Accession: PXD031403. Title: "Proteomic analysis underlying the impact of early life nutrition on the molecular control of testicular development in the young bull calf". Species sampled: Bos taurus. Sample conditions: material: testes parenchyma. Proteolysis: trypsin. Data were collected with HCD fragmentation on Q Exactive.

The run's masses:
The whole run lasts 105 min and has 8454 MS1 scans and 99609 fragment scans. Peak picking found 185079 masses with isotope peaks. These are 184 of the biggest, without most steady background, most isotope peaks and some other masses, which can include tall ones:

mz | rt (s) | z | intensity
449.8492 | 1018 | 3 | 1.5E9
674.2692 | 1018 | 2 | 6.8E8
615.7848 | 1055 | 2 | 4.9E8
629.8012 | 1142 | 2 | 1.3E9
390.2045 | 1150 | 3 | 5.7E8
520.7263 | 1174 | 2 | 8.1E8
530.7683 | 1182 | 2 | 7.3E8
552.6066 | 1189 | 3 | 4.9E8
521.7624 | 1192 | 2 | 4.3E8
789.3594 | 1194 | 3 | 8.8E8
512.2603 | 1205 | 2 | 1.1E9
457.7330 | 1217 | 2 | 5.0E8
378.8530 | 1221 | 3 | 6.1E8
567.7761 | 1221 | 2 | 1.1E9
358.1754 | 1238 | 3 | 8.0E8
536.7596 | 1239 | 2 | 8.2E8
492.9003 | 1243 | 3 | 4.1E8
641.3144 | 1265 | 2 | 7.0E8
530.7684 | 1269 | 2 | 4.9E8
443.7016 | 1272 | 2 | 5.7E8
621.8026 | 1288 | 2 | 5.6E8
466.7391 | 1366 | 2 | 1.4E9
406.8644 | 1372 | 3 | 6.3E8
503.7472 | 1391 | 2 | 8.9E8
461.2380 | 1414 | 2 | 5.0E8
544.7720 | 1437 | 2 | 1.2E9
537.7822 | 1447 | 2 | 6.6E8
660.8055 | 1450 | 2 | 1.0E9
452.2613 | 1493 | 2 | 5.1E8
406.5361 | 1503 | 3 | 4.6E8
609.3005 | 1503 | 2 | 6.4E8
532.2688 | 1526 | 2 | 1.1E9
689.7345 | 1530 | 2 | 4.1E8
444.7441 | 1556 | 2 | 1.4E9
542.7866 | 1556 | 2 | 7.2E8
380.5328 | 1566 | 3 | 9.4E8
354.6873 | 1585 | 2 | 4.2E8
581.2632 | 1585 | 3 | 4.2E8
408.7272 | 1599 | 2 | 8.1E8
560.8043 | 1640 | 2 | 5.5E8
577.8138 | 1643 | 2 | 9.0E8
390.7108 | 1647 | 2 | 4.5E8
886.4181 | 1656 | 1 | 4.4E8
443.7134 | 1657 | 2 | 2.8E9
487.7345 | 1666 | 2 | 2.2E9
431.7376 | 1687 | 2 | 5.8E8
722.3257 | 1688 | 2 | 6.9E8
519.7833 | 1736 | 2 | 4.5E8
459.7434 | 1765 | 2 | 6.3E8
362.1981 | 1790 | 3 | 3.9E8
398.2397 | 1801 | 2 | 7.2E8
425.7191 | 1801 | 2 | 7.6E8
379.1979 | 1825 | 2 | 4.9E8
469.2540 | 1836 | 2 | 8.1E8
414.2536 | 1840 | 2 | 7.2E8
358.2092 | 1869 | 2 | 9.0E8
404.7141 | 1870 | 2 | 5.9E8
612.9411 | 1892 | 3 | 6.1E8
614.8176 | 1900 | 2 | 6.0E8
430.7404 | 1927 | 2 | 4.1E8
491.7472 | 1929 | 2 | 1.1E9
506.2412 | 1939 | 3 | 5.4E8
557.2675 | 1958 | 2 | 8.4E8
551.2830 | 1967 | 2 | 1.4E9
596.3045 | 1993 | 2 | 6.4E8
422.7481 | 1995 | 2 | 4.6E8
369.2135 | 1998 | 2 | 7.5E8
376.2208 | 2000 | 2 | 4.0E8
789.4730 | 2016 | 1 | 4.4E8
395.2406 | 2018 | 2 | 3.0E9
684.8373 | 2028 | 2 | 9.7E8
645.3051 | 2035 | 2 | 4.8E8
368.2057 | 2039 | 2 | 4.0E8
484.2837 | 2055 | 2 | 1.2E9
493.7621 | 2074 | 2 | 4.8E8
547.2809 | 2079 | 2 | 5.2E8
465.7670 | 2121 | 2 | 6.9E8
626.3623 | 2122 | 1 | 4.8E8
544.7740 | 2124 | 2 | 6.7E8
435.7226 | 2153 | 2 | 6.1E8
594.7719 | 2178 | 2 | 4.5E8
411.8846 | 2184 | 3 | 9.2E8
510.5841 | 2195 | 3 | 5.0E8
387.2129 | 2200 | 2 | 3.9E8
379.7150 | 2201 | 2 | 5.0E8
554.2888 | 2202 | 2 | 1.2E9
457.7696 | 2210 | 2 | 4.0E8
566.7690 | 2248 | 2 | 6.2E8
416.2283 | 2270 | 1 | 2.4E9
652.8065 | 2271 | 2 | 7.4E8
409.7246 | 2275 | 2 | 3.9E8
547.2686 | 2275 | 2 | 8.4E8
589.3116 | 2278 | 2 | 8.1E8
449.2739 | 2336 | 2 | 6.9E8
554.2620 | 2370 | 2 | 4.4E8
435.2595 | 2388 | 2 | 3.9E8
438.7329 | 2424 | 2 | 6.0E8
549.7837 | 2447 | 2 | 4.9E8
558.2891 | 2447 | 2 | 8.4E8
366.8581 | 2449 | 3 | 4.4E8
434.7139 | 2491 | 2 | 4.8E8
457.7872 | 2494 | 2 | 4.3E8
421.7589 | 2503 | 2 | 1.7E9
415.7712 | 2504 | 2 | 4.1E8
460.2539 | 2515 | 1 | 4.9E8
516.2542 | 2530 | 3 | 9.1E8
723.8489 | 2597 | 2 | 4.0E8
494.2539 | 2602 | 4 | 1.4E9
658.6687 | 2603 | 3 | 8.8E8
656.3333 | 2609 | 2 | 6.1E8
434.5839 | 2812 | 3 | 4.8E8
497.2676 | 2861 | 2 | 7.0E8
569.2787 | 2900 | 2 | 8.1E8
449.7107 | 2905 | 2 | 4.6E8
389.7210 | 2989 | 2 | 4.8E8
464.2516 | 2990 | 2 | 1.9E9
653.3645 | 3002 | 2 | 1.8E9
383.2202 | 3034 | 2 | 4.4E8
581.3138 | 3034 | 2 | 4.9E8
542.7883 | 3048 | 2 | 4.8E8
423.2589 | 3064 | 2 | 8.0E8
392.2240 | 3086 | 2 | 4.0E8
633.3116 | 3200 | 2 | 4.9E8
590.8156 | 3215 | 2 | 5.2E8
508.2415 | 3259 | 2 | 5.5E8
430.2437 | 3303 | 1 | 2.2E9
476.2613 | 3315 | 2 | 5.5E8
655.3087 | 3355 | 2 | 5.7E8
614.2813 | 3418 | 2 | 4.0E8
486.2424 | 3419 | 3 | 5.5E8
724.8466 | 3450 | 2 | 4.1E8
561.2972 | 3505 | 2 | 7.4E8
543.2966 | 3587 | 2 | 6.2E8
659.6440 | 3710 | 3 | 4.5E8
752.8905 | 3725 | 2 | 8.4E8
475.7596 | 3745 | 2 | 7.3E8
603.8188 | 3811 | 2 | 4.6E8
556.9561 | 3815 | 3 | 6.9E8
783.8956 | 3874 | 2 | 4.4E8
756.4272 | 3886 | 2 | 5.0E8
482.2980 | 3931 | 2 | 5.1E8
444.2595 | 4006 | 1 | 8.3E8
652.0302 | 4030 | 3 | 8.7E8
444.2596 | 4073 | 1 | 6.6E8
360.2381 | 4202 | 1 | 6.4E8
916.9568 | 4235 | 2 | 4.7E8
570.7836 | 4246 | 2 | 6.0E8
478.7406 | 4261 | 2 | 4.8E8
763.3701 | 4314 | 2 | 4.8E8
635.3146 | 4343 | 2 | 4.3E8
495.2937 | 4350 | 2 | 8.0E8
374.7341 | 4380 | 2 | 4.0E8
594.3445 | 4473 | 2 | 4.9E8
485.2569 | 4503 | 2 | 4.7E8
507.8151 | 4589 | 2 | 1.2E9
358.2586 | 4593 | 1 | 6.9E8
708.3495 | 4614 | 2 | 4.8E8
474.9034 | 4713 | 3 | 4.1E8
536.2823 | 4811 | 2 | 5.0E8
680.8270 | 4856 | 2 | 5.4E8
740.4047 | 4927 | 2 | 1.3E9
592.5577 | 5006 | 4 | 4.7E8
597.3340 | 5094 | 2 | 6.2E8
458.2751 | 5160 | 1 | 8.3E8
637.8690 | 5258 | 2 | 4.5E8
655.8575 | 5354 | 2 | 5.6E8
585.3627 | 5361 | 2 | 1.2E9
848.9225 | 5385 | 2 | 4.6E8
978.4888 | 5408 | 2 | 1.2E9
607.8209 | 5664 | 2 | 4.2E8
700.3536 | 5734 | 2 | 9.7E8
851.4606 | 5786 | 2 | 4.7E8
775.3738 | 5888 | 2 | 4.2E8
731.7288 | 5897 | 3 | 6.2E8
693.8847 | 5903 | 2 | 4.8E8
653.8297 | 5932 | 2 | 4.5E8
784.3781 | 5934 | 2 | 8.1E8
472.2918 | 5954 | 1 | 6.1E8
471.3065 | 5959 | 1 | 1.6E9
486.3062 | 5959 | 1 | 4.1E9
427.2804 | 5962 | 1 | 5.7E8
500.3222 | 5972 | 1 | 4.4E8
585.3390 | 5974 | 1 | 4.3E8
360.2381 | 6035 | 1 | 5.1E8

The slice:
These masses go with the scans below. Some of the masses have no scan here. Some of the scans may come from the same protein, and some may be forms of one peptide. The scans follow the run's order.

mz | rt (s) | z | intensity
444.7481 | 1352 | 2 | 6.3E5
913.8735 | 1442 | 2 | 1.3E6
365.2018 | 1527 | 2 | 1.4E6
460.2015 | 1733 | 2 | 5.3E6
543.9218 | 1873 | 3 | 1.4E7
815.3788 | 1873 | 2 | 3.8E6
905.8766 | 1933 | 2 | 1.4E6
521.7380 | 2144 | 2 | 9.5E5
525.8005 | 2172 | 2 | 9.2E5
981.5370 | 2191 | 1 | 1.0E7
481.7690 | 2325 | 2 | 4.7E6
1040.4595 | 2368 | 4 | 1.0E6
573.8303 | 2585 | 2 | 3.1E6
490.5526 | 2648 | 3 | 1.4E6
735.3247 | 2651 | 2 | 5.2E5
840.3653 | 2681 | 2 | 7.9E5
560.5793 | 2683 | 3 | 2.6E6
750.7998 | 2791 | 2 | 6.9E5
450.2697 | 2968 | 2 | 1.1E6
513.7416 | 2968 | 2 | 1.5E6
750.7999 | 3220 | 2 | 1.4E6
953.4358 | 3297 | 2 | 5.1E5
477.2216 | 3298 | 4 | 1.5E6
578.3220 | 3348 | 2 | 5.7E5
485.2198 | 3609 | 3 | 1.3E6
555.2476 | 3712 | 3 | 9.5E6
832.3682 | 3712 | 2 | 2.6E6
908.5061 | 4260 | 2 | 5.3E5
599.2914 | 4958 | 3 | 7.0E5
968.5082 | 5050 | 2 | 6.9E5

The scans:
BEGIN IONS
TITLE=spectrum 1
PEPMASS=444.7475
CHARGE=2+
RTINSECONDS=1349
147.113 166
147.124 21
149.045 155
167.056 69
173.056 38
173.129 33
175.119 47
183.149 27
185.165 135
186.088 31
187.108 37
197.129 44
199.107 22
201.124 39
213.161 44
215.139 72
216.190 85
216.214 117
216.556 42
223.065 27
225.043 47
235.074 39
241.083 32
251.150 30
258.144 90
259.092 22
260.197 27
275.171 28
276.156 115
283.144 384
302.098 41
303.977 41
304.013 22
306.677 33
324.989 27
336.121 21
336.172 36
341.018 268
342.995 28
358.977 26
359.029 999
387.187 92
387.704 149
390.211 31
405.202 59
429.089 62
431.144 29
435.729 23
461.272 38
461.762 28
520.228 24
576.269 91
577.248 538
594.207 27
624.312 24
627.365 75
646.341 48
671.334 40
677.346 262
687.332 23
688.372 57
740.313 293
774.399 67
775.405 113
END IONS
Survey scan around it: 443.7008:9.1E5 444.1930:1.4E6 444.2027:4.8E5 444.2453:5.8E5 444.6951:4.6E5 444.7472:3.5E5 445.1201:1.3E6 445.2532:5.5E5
Sequences that fit: {"LSGQLSGAR": "medium, 70%"}
From: CUE domain-containing protein 2 (CUEDC2, Q3ZBN4), if the peptide is right
Ion assignments: 173.129: a2, 175.119: y1, 201.124: b2, 258.144: b3, 336.172: y7-NH3++, 390.211: y4, 688.372: y7, 775.405: y8

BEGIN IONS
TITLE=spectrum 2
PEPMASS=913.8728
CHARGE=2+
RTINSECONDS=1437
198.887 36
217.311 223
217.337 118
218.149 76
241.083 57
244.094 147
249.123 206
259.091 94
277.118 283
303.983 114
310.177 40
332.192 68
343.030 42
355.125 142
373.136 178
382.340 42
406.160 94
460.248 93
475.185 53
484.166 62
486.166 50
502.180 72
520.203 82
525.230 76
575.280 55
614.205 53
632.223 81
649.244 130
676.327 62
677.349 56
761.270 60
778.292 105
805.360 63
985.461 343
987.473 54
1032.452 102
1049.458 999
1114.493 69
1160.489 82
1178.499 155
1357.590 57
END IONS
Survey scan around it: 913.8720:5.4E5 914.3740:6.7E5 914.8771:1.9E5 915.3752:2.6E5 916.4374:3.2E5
Sequences that fit: {"FEENEEPM[+15.9949]ETDQNAK": "high, 99%"}
From: Heat shock 70 kDa protein 4 (HSPA4, E1BBY7)
Ion assignments: 218.149: y2, 241.083: internal EE-H2O, 244.094: internal EN, 249.123: a2, 259.091: internal EE, 277.118: b2, 332.192: y3, 355.125: internal EEN-H2O, 373.136: internal EEN, 406.160: b3, 460.248: y4, 475.185: internal PM[+15.9949]ET, 502.180: internal EENE, 520.203: b4, 525.230: y9++, 575.280: y5, 632.223: b5-NH3, 649.244: b5, 676.327: y6, 761.270: b6-NH3, 778.292: b6, 805.360: y7, 985.461: y9-CH4SO, 1049.458: y9, 1114.493: y10-CH4SO, 1160.489: y10-H2O, 1178.499: y10, 1357.590: y12-CH4SO

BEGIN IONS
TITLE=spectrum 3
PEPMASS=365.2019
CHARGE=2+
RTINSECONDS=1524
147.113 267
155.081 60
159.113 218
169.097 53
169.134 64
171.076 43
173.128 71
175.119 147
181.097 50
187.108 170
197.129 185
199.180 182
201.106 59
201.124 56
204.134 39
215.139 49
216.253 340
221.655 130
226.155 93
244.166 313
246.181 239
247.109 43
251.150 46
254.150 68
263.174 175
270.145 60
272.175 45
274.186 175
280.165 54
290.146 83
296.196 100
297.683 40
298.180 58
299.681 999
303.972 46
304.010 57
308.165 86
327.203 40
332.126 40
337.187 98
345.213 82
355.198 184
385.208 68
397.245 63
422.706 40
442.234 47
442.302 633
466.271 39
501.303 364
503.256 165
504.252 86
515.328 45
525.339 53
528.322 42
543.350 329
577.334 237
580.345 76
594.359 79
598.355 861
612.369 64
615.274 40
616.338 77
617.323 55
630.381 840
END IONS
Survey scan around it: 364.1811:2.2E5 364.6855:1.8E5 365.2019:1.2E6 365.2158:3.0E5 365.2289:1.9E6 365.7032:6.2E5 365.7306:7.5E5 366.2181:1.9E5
Sequences that fit: {"MPGVTPK": "medium, 80%"}
From: Peptidyl-glycine alpha-amidating monooxygenase (PAM, P10731), if the peptide is right
Ion assignments: 147.113: y1, 201.106: a2, 226.155: y2-H2O, 244.166: y2, 254.150: internal PGV, 299.681: y6++, 327.203: y3-H2O, 345.213: y3, 355.198: internal PGVT, 501.303: y5, 580.345: y6-H2O, 598.355: y6
Likely also present: VSTPVVK (2+, m/z 365.23): 187.108: b2, 246.181: y2, 385.208: b4, 442.302: y4, 543.350: y5, 630.381: y6

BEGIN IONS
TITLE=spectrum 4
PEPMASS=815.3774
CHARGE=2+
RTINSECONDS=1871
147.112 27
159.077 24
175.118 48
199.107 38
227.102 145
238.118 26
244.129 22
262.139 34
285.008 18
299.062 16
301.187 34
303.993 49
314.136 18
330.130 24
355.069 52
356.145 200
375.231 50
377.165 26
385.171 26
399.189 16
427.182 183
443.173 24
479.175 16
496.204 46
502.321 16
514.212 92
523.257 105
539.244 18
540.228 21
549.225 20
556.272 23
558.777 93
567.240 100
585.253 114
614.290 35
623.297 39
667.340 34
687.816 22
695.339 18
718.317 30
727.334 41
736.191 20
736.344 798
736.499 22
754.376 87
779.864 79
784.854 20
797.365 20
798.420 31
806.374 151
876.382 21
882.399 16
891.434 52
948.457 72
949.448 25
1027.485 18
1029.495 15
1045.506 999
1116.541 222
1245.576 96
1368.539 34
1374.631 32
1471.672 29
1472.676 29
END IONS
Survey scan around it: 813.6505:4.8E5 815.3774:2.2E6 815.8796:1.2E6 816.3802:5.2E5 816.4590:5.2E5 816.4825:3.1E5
Sequences that fit: {"ASPEEAPGHSYESLR": "high, 99%"}
From: Delta(3,5)-Delta(2,4)-dienoyl-CoA isomerase, mitochondrial (ECH1, A0A3Q1LZE5)
Ion assignments: 159.077: b2, 175.118: y1, 199.107: internal PE-CO, 227.102: internal PE, 238.118: b3-H2O, 314.136: internal SPE, 330.130: internal EEA, 356.145: internal PEE, 375.231: y3, 385.171: b4, 427.182: internal PEEA, 496.204: b5-H2O, 514.212: b5, 523.257: y9++, 558.777: y10++, 567.240: b6-H2O, 585.253: b6, 614.290: y11-H2O++, 623.297: y11++, 667.340: y5, 687.816: y12++, 727.334: y13-H2O++, 736.344: y13++, 754.376: y6, 779.864: y14++, 806.374: prec-H2O++, 876.382: b9, 891.434: y7, 948.457: y8, 1027.485: y9-H2O, 1045.506: y9, 1116.541: y10, 1245.576: y11, 1374.631: y12, 1471.672: y13, 1472.676: y13 13C

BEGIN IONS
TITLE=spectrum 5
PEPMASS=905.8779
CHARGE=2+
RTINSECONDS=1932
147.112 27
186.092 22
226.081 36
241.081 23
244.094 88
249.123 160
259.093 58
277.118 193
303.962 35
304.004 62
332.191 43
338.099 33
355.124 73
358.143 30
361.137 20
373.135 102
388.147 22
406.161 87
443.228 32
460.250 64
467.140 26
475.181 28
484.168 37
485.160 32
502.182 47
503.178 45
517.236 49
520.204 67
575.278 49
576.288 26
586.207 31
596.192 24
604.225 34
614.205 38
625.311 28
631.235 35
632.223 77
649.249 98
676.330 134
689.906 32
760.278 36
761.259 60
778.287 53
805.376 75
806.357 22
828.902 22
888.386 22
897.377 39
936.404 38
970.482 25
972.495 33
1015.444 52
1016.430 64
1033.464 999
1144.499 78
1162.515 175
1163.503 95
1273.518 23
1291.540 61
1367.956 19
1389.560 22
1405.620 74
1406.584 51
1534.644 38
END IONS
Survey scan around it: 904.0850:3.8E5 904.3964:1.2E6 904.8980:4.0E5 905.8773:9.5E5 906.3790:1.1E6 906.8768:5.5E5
Against scan 2, this peptide measures about 15.99 Da lighter. Recurring here: that scan's b4, b5, b6, y3, y4, y5, y6 and y7. Shifted by that mass, divided by the ion's charge: that scan's y9 to 1033.464, y9++ to 517.236, y10 to 1162.515.
Sequences that fit: {"FEENEEPMETDQNAK": "high, 99%"}
From: Heat shock 70 kDa protein 4 (HSPA4, E1BBY7)
Ion assignments: 147.112: y1, 226.081: internal EN-H2O, 241.081: internal EE-H2O, 244.094: internal EN, 249.123: a2, 259.093: internal EE, 277.118: b2, 332.191: y3, 355.124: internal EEN-H2O, 358.143: internal EPM, 373.135: internal EEN, 388.147: b3-H2O, 406.161: b3, 443.228: y4-NH3, 460.250: y4, 503.178: b4-NH3, 517.236: y9++, 520.204: b4, 575.278: y5, 631.235: b5-H2O, 632.223: b5-NH3, 649.249: b5, 676.330: y6, 760.278: b6-H2O, 761.259: b6-NH3, 778.287: b6, 805.376: y7, 936.404: y8, 1015.444: y9-H2O, 1016.430: y9-NH3, 1033.464: y9, 1144.499: y10-H2O, 1162.515: y10, 1273.518: y11-H2O, 1291.540: y11, 1534.644: y13

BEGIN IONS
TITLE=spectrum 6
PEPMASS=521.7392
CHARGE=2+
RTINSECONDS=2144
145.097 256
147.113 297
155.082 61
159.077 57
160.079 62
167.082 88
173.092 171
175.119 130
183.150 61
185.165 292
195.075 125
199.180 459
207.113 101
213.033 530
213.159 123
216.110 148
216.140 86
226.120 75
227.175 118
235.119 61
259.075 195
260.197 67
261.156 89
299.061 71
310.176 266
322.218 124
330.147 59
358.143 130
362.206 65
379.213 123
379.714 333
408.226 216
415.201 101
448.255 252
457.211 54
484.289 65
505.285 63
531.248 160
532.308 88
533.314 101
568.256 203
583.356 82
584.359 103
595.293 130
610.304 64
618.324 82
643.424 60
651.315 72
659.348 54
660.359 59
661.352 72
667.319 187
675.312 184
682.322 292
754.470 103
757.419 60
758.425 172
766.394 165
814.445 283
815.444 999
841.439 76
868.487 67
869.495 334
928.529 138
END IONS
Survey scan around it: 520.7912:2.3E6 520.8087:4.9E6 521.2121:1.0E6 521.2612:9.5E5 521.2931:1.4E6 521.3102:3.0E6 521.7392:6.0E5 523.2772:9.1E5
Sequences that fit: {"EM[+15.9949]VVC[+57.0215]FNK": "high, 99%"}
From: Delta(3,5)-Delta(2,4)-dienoyl-CoA isomerase, mitochondrial (ECH1, A0A3Q1LZE5)
Ion assignments: 147.113: y1, 259.075: b2-H2O, 261.156: y2, 358.143: b3-H2O, 408.226: y3, 457.211: y7++, 568.256: y4, 667.319: y5, 766.394: y6

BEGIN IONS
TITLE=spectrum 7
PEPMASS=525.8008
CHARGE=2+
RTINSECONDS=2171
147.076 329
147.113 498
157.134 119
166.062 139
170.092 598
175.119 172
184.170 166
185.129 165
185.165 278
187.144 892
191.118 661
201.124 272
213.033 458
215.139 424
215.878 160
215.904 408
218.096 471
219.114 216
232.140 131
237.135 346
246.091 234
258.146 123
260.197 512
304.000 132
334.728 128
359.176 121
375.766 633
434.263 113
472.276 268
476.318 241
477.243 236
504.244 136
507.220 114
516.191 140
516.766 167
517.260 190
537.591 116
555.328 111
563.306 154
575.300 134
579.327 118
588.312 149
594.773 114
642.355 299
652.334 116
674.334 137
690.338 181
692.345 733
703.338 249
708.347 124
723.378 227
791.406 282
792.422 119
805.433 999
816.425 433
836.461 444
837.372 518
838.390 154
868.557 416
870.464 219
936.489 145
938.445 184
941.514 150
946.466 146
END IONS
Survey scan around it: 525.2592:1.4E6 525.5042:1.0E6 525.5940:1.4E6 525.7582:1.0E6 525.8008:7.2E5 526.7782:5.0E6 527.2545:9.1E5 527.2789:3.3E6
Sequences that fit: {"TLLNHPDIK": "high, 99%"}
From: ADP-ribosylation factor-like protein 6 (ARL6, Q0IIM2)
Ion assignments: 147.113: y1, 187.144: a2, 215.139: b2, 260.197: y2, 472.276: y4, 579.327: b5, 723.378: y6, 791.406: b7, 836.461: y7

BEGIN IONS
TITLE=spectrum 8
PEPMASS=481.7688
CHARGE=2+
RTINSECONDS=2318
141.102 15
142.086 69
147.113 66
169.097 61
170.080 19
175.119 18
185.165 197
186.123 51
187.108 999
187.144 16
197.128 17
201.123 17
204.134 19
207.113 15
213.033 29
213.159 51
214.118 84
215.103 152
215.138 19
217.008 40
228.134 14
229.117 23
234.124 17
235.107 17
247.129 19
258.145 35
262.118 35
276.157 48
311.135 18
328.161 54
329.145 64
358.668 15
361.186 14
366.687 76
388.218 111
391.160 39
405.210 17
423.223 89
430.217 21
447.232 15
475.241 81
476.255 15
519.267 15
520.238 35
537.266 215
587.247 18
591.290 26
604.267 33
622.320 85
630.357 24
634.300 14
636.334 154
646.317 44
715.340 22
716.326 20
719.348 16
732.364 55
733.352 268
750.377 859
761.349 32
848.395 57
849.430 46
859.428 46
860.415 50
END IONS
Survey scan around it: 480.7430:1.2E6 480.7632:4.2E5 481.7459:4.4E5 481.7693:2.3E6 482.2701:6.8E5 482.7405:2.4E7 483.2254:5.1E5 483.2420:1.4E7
Sequences that fit: {"LVQFSPSGK": "high, 99%"}
From: Peptidyl-glycine alpha-amidating monooxygenase (PAM, P10731)
Ion assignments: 147.113: y1, 185.165: a2, 186.123: y2-H2O, 187.108: y2-NH3, 204.134: y2, 207.113: internal FS-CO, 213.159: b2, 228.134: internal VQ, 235.107: internal FS, 329.145: internal SPSG, 366.687: y7-H2O++, 388.218: y4, 622.320: y6, 732.364: y7-H2O, 733.352: y7-NH3, 750.377: y7

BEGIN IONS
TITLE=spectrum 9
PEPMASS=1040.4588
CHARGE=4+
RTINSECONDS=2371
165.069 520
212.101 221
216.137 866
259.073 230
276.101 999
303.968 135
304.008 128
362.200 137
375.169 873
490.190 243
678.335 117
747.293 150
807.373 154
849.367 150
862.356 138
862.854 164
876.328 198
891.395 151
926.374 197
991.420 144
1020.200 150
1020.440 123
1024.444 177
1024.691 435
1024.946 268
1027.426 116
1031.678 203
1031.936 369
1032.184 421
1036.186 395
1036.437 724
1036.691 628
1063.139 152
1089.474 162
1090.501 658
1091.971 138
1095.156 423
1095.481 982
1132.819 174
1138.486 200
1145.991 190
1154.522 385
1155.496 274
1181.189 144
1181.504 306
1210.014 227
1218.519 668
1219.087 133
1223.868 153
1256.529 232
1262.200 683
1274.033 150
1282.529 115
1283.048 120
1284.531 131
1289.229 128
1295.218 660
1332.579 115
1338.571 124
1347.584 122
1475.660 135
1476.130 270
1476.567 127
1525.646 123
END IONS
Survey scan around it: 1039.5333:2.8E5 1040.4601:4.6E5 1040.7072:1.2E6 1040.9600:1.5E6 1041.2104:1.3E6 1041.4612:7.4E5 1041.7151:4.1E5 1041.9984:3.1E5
Sequences that fit: {"M[+15.9949]QVDQEEPHVEEQQQQTPAENRVESEEMETSQAGSK": "fairly high, 90%"}
From: Heat shock 70 kDa protein 4 (HSPA4, E1BBY7)
Ion assignments: 212.101: b2-CH4SO, 216.137: y2-H2O, 259.073: b2-NH3, 276.101: b2, 362.200: y4, 375.169: b3, 490.190: b4, 678.335: y7, 747.293: b6, 807.373: y8, 862.356: b14++, 862.854: b14++ 13C, 876.328: b7, 891.395: y16++, 926.374: b15++, 991.420: y18++, 1031.936: b17-H2O++, 1036.186: prec-NH3++++, 1036.437: prec-NH3++++ 13C, 1036.691: prec-NH3++++ 13C2, 1089.474: b18++, 1090.501: y20++, 1095.156: y29+++, 1145.991: y21-NH3++, 1154.522: y21++, 1181.189: y31+++, 1210.014: y22-NH3++, 1223.868: b31+++, 1262.200: y33+++, 1295.218: y34+++, 1338.571: b11, 1475.660: y26++

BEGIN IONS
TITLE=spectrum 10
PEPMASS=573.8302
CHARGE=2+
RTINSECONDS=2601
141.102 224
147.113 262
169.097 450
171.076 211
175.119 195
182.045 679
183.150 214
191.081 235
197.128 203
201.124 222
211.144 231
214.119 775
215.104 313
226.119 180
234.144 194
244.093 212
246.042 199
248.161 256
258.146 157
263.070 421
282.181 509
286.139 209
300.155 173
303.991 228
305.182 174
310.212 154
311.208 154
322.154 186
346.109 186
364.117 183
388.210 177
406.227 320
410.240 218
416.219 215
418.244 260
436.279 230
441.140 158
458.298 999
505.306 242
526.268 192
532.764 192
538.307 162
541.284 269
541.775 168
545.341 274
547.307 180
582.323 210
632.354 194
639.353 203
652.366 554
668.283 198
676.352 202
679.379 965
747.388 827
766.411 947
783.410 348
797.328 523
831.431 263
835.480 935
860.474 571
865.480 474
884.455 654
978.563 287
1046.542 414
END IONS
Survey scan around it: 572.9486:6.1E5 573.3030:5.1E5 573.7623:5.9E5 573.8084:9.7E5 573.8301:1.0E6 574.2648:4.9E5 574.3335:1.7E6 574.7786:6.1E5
Sequences that fit: {"APLVSPPGPPSK": "high, 99%"}
From: WAS/WASL interacting protein family member 3 (WIPF3, A0A3Q1MM77)
Ion assignments: 141.102: a2, 147.113: y1, 169.097: b2, 234.144: y2, 282.181: b3, 310.212: internal PLV, 410.240: y4-H2O, 538.307: y11++, 582.323: y6, 679.379: y7, 766.411: y8, 865.480: y9, 978.563: y10

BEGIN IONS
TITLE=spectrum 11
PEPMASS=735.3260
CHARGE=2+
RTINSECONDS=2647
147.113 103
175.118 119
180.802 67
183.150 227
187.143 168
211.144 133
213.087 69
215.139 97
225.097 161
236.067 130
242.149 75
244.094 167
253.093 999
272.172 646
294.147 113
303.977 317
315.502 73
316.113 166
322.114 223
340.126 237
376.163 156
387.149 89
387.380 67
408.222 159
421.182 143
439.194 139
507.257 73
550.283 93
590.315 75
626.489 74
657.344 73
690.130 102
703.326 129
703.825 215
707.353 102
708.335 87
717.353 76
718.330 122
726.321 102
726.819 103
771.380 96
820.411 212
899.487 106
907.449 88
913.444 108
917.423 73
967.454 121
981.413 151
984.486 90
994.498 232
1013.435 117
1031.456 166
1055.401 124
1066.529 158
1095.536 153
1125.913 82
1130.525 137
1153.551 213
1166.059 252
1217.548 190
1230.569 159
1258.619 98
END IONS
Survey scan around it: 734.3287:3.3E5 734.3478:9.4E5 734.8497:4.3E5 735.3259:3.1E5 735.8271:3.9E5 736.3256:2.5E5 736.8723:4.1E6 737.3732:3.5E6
Sequences that fit: {"DHSVMESLNYM[+15.9949]K": "high, 99%"}
From: Delta(3,5)-Delta(2,4)-dienoyl-CoA isomerase, mitochondrial (ECH1, A0A3Q1LZE5)
Ion assignments: 147.113: y1, 225.097: a2, 253.093: b2, 294.147: y2, 322.114: b3-H2O, 340.126: b3, 421.182: b4-H2O, 439.194: b4, 507.257: y4-CH4SO, 703.326: prec-CH4SO++, 703.825: prec-CH4SO++ 13C, 726.321: prec-H2O++, 726.819: prec-NH3++, 771.380: y6, 967.454: y8-CH4SO, 1013.435: b9, 1031.456: y8, 1066.529: y9-CH4SO, 1130.525: y9, 1153.551: y10-CH4SO, 1217.548: y10

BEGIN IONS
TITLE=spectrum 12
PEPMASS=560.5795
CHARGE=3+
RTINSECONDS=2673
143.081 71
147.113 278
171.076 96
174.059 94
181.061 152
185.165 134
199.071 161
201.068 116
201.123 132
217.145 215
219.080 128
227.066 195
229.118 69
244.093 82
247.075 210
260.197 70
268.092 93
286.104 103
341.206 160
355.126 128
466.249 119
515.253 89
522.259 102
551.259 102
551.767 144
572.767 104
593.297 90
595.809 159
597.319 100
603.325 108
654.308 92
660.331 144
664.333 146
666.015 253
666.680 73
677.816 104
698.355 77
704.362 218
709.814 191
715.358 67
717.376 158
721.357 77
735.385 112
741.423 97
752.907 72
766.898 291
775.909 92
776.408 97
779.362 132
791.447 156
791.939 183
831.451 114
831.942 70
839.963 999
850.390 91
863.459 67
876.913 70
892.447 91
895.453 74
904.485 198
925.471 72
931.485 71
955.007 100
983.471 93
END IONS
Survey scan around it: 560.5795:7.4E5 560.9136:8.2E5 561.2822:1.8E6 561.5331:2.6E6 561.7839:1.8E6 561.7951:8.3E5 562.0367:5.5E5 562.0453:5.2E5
Sequences that fit: {"EDQYDHLDAADM[+15.9949]LK": "high, 99%"}
From: Heat shock 70 kDa protein 4 (HSPA4, E1BBY7)
Ion assignments: 147.113: y1, 227.066: b2-H2O, 260.197: y2, 355.126: b3-H2O, 515.253: y9++, 522.259: y4, 572.767: y10++, 593.297: y5, 664.333: y6, 709.814: y12-NH3++, 715.358: y7-CH4SO, 779.362: y7, 892.447: y8

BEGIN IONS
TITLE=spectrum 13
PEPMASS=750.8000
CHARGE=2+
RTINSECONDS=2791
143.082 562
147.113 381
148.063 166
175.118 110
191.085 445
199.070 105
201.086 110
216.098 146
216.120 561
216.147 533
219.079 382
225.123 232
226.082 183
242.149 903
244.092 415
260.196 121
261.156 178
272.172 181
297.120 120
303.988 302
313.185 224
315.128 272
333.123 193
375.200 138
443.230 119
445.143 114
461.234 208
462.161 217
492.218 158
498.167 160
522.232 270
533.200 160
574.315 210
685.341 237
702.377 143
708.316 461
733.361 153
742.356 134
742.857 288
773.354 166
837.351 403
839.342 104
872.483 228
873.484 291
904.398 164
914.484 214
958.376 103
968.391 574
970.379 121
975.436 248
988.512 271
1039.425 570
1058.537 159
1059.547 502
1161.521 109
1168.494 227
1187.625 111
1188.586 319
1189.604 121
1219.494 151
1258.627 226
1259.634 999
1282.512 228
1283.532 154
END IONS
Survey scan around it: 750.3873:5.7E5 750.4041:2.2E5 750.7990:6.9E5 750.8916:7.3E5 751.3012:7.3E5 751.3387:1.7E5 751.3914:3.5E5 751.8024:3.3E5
Sequences that fit: {"SMNEAMEWM[+15.9949]NNK": "high, 99%"}
From: Heat shock 70 kDa protein 4 (HSPA4, E1BBY7)
Ion assignments: 147.113: y1, 191.085: a2, 219.079: b2, 261.156: y2, 297.120: internal NEA-H2O, 315.128: internal NEA, 333.123: b3, 375.200: y3, 445.143: b4-NH3, 462.161: b4, 522.232: y4, 533.200: b5, 708.316: y5, 773.354: y6-CH4SO, 837.351: y6, 904.398: y7-CH4SO, 968.391: y7, 975.436: y8-CH4SO, 1039.425: y8, 1168.494: y9, 1282.512: y10

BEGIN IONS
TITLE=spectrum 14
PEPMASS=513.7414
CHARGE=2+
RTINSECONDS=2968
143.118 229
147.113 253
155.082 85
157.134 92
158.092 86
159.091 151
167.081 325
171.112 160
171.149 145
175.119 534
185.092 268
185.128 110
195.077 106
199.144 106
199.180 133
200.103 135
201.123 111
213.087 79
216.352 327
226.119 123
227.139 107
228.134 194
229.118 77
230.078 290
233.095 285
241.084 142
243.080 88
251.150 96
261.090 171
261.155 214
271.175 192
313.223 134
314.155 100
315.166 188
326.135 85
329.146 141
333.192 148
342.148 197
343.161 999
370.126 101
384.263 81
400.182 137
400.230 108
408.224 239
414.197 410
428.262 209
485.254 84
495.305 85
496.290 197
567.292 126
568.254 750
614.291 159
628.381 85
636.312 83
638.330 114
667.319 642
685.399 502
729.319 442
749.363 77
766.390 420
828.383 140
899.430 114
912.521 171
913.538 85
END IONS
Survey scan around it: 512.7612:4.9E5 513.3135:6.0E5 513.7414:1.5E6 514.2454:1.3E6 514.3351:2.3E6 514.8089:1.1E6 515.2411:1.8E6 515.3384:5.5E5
Compared with scan 6, this peptide measures about 16.00 Da lighter. The peaks in common include scan 6's y1, y2, y3, y4, y5 and y6.
Sequences that fit: {"EMVVC[+57.0215]FNK": "high, 99%"}
From: Delta(3,5)-Delta(2,4)-dienoyl-CoA isomerase, mitochondrial (ECH1, A0A3Q1LZE5)
Ion assignments: 147.113: y1, 233.095: a2, 243.080: b2-H2O, 261.090: b2, 261.155: y2, 342.148: b3-H2O, 408.224: y3, 568.254: y4, 667.319: y5, 749.363: y6-NH3, 766.390: y6
Likely also present: GAAVDEYFR (2+, m/z 514.25): 175.119: y1, 200.103: b3, 414.197: b5, 614.291: y4, 729.319: y5, 828.383: y6, 899.430: y7

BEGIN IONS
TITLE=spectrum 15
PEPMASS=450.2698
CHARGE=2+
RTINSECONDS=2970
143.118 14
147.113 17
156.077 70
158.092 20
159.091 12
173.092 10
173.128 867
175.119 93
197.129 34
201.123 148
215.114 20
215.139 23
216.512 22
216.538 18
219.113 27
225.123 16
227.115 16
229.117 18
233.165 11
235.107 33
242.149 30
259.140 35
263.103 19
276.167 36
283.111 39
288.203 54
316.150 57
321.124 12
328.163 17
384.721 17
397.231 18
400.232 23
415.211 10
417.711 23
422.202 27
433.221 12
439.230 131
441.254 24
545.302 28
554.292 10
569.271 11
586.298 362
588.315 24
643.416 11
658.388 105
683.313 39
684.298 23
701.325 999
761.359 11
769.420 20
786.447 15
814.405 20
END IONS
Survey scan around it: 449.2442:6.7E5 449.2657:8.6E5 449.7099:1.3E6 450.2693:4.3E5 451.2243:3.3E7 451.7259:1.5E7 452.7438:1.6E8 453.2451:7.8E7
Sequences that fit: {"IQIEQIR": "fairly high, 85%"}
From: Disintegrin and metalloproteinase domain-containing protein 17 (ADAM17, A0AAA9SM15)
Ion assignments: 158.092: y1-NH3, 175.119: y1, 225.123: b2-NH3, 242.149: b2, 288.203: y2, 384.721: y6-H2O++, 545.302: y4, 658.388: y5, 769.420: y6-NH3, 786.447: y6
Likely also present: SLDFYTR (2+, m/z 451.22): 201.123: b2, 276.167: y2, 316.150: b3, 439.230: y3, 586.298: y4, 701.325: y5, 814.405: y6

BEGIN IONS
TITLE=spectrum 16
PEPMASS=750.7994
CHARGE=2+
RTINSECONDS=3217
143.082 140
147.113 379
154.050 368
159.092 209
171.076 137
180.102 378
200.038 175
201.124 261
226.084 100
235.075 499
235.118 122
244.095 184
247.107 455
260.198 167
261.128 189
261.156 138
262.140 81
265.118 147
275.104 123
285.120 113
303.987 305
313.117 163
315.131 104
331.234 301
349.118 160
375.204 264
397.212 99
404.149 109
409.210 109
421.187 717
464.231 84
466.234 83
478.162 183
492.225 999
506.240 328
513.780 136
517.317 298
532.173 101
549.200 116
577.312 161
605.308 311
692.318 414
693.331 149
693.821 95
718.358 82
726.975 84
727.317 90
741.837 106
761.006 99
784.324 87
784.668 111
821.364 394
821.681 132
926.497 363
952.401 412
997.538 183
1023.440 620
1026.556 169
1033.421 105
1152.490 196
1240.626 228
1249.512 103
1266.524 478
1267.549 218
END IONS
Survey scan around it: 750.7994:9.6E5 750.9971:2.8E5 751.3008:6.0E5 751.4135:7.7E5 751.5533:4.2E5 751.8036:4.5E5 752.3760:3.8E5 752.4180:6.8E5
The same precursor as scan 13, but 7 min later. A modification may sit on another residue here, which would move the fragments between the two sites. The peaks in common include that scan's y1, y2 and y3.
Sequences that fit: {"SM[+15.9949]NEAMEWMNNK": "high, 99%"}
From: Heat shock 70 kDa protein 4 (HSPA4, E1BBY7)
Ion assignments: 147.113: y1, 159.092: imm W, 171.076: b2-CH4SO, 235.075: b2, 261.156: y2, 285.120: b3-CH4SO, 315.131: internal NEA, 349.118: b3, 375.204: y3, 478.162: b4, 506.240: y4, 532.173: b5-NH3, 549.200: b5, 692.318: y5, 821.364: y6, 952.401: y7, 1023.440: y8, 1152.490: y9, 1249.512: y10-NH3, 1266.524: y10

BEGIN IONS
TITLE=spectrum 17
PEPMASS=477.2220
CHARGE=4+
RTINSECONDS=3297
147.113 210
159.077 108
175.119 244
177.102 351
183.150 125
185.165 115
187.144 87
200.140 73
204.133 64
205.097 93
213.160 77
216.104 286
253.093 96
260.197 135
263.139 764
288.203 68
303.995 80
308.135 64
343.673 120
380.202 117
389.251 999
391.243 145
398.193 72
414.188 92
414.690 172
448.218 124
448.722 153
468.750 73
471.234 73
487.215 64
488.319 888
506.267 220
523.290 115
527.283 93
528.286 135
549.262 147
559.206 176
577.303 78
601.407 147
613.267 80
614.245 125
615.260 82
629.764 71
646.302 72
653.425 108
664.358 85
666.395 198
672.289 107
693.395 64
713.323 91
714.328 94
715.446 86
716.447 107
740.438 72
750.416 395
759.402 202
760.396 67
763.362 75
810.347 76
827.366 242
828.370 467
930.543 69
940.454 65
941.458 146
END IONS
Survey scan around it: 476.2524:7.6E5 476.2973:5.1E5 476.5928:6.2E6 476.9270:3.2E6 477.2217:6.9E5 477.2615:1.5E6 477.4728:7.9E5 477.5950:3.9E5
Sequences that fit: {"NKEDQYDHLDAADMLK": "fairly high, 90%"}
From: Heat shock 70 kDa protein 4 (HSPA4, E1BBY7)
Ion assignments: 147.113: y1, 260.197: y2, 308.135: b5++, 391.243: y3, 487.215: b4, 506.267: y4, 577.303: y5, 629.764: b10++, 646.302: y11++, 763.362: y7

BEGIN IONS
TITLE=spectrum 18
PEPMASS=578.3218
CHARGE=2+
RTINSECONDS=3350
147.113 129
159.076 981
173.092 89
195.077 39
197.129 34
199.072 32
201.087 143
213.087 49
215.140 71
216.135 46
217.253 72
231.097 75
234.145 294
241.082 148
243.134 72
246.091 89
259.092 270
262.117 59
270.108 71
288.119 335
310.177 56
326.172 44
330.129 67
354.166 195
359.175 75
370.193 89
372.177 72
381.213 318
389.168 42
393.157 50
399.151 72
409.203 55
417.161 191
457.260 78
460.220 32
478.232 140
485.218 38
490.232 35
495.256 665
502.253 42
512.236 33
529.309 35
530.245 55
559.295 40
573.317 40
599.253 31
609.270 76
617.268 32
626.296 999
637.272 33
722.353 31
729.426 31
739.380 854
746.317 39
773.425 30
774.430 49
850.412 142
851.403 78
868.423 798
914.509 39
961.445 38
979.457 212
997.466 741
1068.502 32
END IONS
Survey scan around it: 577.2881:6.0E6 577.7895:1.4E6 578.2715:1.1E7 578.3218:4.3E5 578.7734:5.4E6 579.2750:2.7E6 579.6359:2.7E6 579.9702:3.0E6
Sequences that fit: {"ELPSLSPAVSR": "fairly high, 90%"}
From: Zinc finger protein 777 (ZNF777, A0A3Q1LXY2)
Ion assignments: 215.140: a2, 243.134: b2, 409.203: b4-H2O, 457.260: y9++, 529.309: y5, 729.426: y7

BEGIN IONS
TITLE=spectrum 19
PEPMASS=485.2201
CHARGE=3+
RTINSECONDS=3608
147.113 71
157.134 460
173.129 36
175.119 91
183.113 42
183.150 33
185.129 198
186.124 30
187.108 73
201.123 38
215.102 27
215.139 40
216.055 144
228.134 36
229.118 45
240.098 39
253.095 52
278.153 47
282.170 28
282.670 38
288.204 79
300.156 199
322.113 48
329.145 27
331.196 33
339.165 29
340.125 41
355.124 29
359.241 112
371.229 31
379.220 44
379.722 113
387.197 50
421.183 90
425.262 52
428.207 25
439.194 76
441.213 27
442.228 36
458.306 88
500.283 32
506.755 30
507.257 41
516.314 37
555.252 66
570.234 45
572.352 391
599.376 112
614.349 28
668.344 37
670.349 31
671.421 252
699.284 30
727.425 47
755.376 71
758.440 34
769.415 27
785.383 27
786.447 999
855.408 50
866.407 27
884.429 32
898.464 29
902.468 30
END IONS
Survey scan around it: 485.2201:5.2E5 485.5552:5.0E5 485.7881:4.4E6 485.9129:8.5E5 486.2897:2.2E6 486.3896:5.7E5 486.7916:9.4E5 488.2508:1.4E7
Compared with scan 11, this peptide measures about 16.00 Da lighter. Shared peaks include scan 11's b2, b3, b4 and y1. Shifted by that mass: that scan's y2 to 278.153, y6 to 755.376.
Sequences that fit: {"DHSVMESLNYMK": "fairly high, 90%"}
From: Delta(3,5)-Delta(2,4)-dienoyl-CoA isomerase, mitochondrial (ECH1, A0A3Q1LZE5)
Ion assignments: 147.113: y1, 253.095: b2, 278.153: y2, 322.113: b3-H2O, 340.125: b3, 421.183: b4-H2O, 439.194: b4, 441.213: y3, 570.234: b5, 668.344: y5, 755.376: y6, 866.407: y7-H2O
Likely also present: ALDVNVALR (2+, m/z 485.79): 175.119: y1, 185.129: b2, 288.204: y2, 300.156: b3, 359.241: y3, 458.306: y4, 572.352: y5, 671.421: y6, 786.447: y7

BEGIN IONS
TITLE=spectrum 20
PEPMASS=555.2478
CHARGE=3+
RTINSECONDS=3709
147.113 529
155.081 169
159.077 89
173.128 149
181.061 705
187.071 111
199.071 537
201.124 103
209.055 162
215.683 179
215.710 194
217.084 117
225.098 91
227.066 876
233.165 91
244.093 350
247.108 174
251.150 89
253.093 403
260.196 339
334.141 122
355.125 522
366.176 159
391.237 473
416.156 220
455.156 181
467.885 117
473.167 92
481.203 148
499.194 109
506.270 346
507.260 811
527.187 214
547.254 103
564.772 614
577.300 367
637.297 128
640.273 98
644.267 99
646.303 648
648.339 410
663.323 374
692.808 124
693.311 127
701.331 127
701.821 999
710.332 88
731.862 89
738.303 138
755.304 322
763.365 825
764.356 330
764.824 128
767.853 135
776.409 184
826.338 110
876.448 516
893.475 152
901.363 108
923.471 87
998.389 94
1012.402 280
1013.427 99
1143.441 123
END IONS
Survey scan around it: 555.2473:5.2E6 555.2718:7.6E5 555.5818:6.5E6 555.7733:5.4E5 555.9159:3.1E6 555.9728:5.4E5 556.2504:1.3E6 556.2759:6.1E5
Against scan 12, this peptide measures about 16.00 Da lighter. The peaks in common include that scan's y1 and y2. Moved by the same mass: scan 12's y4 to 506.270, y5 to 577.300, y6 to 648.339, y7 to 763.365, y8 to 876.448.
Sequences that fit: {"EDQYDHLDAADMLK": "high, 99%"}
From: Heat shock 70 kDa protein 4 (HSPA4, E1BBY7)
Ion assignments: 147.113: y1, 159.077: internal DA-CO, 187.071: internal DA, 217.084: a2, 225.098: internal DH-CO, 227.066: b2-H2O, 244.093: internal DQ, 251.150: internal HL, 253.093: internal DH, 260.196: y2, 355.125: b3-H2O, 366.176: internal DHL, 391.237: y3, 416.156: internal YDH, 481.203: internal DHLD, 506.270: y4, 507.260: y9++, 564.772: y10++, 577.300: y5, 637.297: y11-H2O++, 646.303: y11++, 648.339: y6, 701.331: y12-H2O++, 701.821: y12-NH3++, 710.332: y12++, 763.365: y7, 767.853: y13++, 876.448: y8, 901.363: b7, 998.389: b8-H2O

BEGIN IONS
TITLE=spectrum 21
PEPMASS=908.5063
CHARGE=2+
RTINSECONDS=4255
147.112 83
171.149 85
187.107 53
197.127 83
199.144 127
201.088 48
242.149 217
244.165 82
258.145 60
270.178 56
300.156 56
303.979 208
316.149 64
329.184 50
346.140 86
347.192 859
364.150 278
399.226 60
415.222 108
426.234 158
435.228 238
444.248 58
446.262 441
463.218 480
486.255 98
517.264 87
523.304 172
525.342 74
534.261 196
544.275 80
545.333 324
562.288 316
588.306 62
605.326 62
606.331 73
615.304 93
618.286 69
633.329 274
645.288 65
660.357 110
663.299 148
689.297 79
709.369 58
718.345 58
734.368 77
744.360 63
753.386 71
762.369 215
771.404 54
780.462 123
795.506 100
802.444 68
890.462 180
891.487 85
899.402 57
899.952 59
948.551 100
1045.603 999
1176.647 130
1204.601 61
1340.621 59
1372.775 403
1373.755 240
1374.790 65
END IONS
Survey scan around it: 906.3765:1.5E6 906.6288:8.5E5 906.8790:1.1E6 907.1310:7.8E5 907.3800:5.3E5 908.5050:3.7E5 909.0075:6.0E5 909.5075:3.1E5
Sequences that fit: {"LQTTPVMPPAPSAPLAPK": "high, 99%"}
From: Disintegrin and metalloproteinase domain-containing protein 17 (ADAM17, A0AAA9SM15)
Ion assignments: 147.112: y1, 242.149: b2, 244.165: y2, 300.156: internal TTP, 399.226: internal TTPV, 426.234: b4-H2O, 444.248: b4, 523.304: y11++, 525.342: y5, 753.386: b7-H2O, 771.404: b7, 780.462: y8, 948.551: y10, 1045.603: y11, 1176.647: y12, 1372.775: y14

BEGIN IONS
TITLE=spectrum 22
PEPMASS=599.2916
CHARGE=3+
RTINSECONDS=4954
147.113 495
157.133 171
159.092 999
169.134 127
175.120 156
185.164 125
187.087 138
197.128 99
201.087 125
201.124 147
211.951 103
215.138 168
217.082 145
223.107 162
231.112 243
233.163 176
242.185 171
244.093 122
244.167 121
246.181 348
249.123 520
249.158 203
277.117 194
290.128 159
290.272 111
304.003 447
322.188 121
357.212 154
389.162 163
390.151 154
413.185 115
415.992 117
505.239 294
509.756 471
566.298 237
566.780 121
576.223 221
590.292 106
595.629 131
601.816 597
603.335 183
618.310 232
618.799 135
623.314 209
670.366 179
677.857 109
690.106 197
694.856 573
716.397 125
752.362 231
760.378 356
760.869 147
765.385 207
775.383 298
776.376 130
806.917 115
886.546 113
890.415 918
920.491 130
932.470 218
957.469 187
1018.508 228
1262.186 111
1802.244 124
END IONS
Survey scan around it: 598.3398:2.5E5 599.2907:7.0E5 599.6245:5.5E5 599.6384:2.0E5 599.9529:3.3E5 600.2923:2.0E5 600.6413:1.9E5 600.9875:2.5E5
Sequences that fit: {"EFMWALKN[+0.9840]GDLDEVK": "high, 98%"}
From: Myotrophin (MTPN, Q3T0F7)
Ion assignments: 147.113: y1, 159.092: imm W, 242.185: internal LK, 246.181: y2, 249.123: a2, 277.117: b2, 357.212: y3-H2O, 389.162: internal MWA, 390.151: b3-H2O, 509.756: y9++, 566.298: y10++, 576.223: b4-H2O, 601.816: y11++, 603.335: y5, 694.856: y12++, 760.378: y13++, 775.383: y7, 890.415: y8, 1018.508: y9

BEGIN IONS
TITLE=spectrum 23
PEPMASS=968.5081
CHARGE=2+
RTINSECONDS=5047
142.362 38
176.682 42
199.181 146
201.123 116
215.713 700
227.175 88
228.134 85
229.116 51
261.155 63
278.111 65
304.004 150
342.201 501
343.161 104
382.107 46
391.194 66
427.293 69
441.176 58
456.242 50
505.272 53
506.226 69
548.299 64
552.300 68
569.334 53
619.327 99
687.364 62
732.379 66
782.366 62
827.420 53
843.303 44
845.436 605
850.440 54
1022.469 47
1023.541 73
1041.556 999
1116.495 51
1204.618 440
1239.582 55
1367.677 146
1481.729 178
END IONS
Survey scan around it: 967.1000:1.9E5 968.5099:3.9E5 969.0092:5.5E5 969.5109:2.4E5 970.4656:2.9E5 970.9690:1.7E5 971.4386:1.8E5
Sequences that fit: {"IIDINYYPVPEASLSNK": "high, 99%"}
From: Ribonucleoside-diphosphate reductase (RRM1, F1MSF1)
Ion assignments: 199.181: a2, 201.123: internal SL, 227.175: b2, 228.134: internal IN, 229.116: internal ID, 261.155: y2, 278.111: internal NY, 342.201: b3, 343.161: internal DIN, 391.194: internal INY, 441.176: internal NYY, 456.242: internal IDIN, 506.226: internal DINY, 548.299: y5, 552.300: b5-NH3, 569.334: b5, 827.420: y8-H2O, 845.436: y8, 1023.541: y10-H2O, 1041.556: y10, 1204.618: y11, 1367.677: y12, 1481.729: y13

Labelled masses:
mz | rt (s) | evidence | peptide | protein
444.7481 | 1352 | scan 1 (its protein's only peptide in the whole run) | LSGQLSGAR (uncertain) | CUEDC2, if the peptide is right (rests on one peptide)
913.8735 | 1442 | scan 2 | FEENEEPM[+15.9949]ETDQNAK | HSPA4
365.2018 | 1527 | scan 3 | MPGVTPK (uncertain) | PAM, if the peptide is right
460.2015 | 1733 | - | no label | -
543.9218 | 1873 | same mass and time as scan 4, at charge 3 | ASPEEAPGHSYESLR | ECH1
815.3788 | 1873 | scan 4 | ASPEEAPGHSYESLR | ECH1
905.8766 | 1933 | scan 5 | FEENEEPMETDQNAK | HSPA4
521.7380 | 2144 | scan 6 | EM[+15.9949]VVC[+57.0215]FNK | ECH1
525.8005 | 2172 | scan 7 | TLLNHPDIK | ARL6
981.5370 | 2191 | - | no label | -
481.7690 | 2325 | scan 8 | LVQFSPSGK | PAM
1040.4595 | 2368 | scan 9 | M[+15.9949]QVDQEEPHVEEQQQQTPAENRVESEEMETSQAGSK | HSPA4
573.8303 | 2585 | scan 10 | APLVSPPGPPSK | WIPF3
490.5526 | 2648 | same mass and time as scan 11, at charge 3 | DHSVMESLNYM[+15.9949]K | ECH1
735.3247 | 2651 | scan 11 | DHSVMESLNYM[+15.9949]K | ECH1
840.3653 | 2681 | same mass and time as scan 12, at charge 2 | EDQYDHLDAADM[+15.9949]LK | HSPA4
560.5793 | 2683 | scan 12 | EDQYDHLDAADM[+15.9949]LK | HSPA4
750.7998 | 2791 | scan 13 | SMNEAMEWM[+15.9949]NNK | HSPA4
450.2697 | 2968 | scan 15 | IQIEQIR | ADAM17
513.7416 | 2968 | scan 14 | EMVVC[+57.0215]FNK | ECH1
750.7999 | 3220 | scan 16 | SM[+15.9949]NEAMEWMNNK | HSPA4
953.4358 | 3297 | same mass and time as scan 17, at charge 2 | NKEDQYDHLDAADMLK | HSPA4
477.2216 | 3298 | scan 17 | NKEDQYDHLDAADMLK | HSPA4
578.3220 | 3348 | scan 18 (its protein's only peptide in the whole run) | ELPSLSPAVSR | ZNF777 (rests on one peptide)
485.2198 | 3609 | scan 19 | DHSVMESLNYMK | ECH1
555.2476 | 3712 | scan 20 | EDQYDHLDAADMLK | HSPA4
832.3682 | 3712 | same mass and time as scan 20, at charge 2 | EDQYDHLDAADMLK | HSPA4
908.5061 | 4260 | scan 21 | LQTTPVMPPAPSAPLAPK | ADAM17
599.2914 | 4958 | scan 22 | EFMWALKN[+0.9840]GDLDEVK | MTPN
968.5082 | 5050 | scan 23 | IIDINYYPVPEASLSNK | RRM1

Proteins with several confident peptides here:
- Scans 2, 5, 9, 12, 13, 16, 17 and 20: 5 peptides of Heat shock 70 kDa protein 4 (HSPA4, E1BBY7). These scans cover residues 503-517, 522-557, 718-733 and 737-748 of its 840 residues.
- Scans 4, 6, 11, 14 and 19: 3 peptides of Delta(3,5)-Delta(2,4)-dienoyl-CoA isomerase, mitochondrial (ECH1, A0A3Q1LZE5). These scans cover residues 109-123, 152-159 and 348-359 of its 392 residues.
- Scans 15 and 21: 2 peptides of Disintegrin and metalloproteinase domain-containing protein 17 (ADAM17, A0AAA9SM15). These scans cover residues 275-281 and 737-754 of its 825 residues.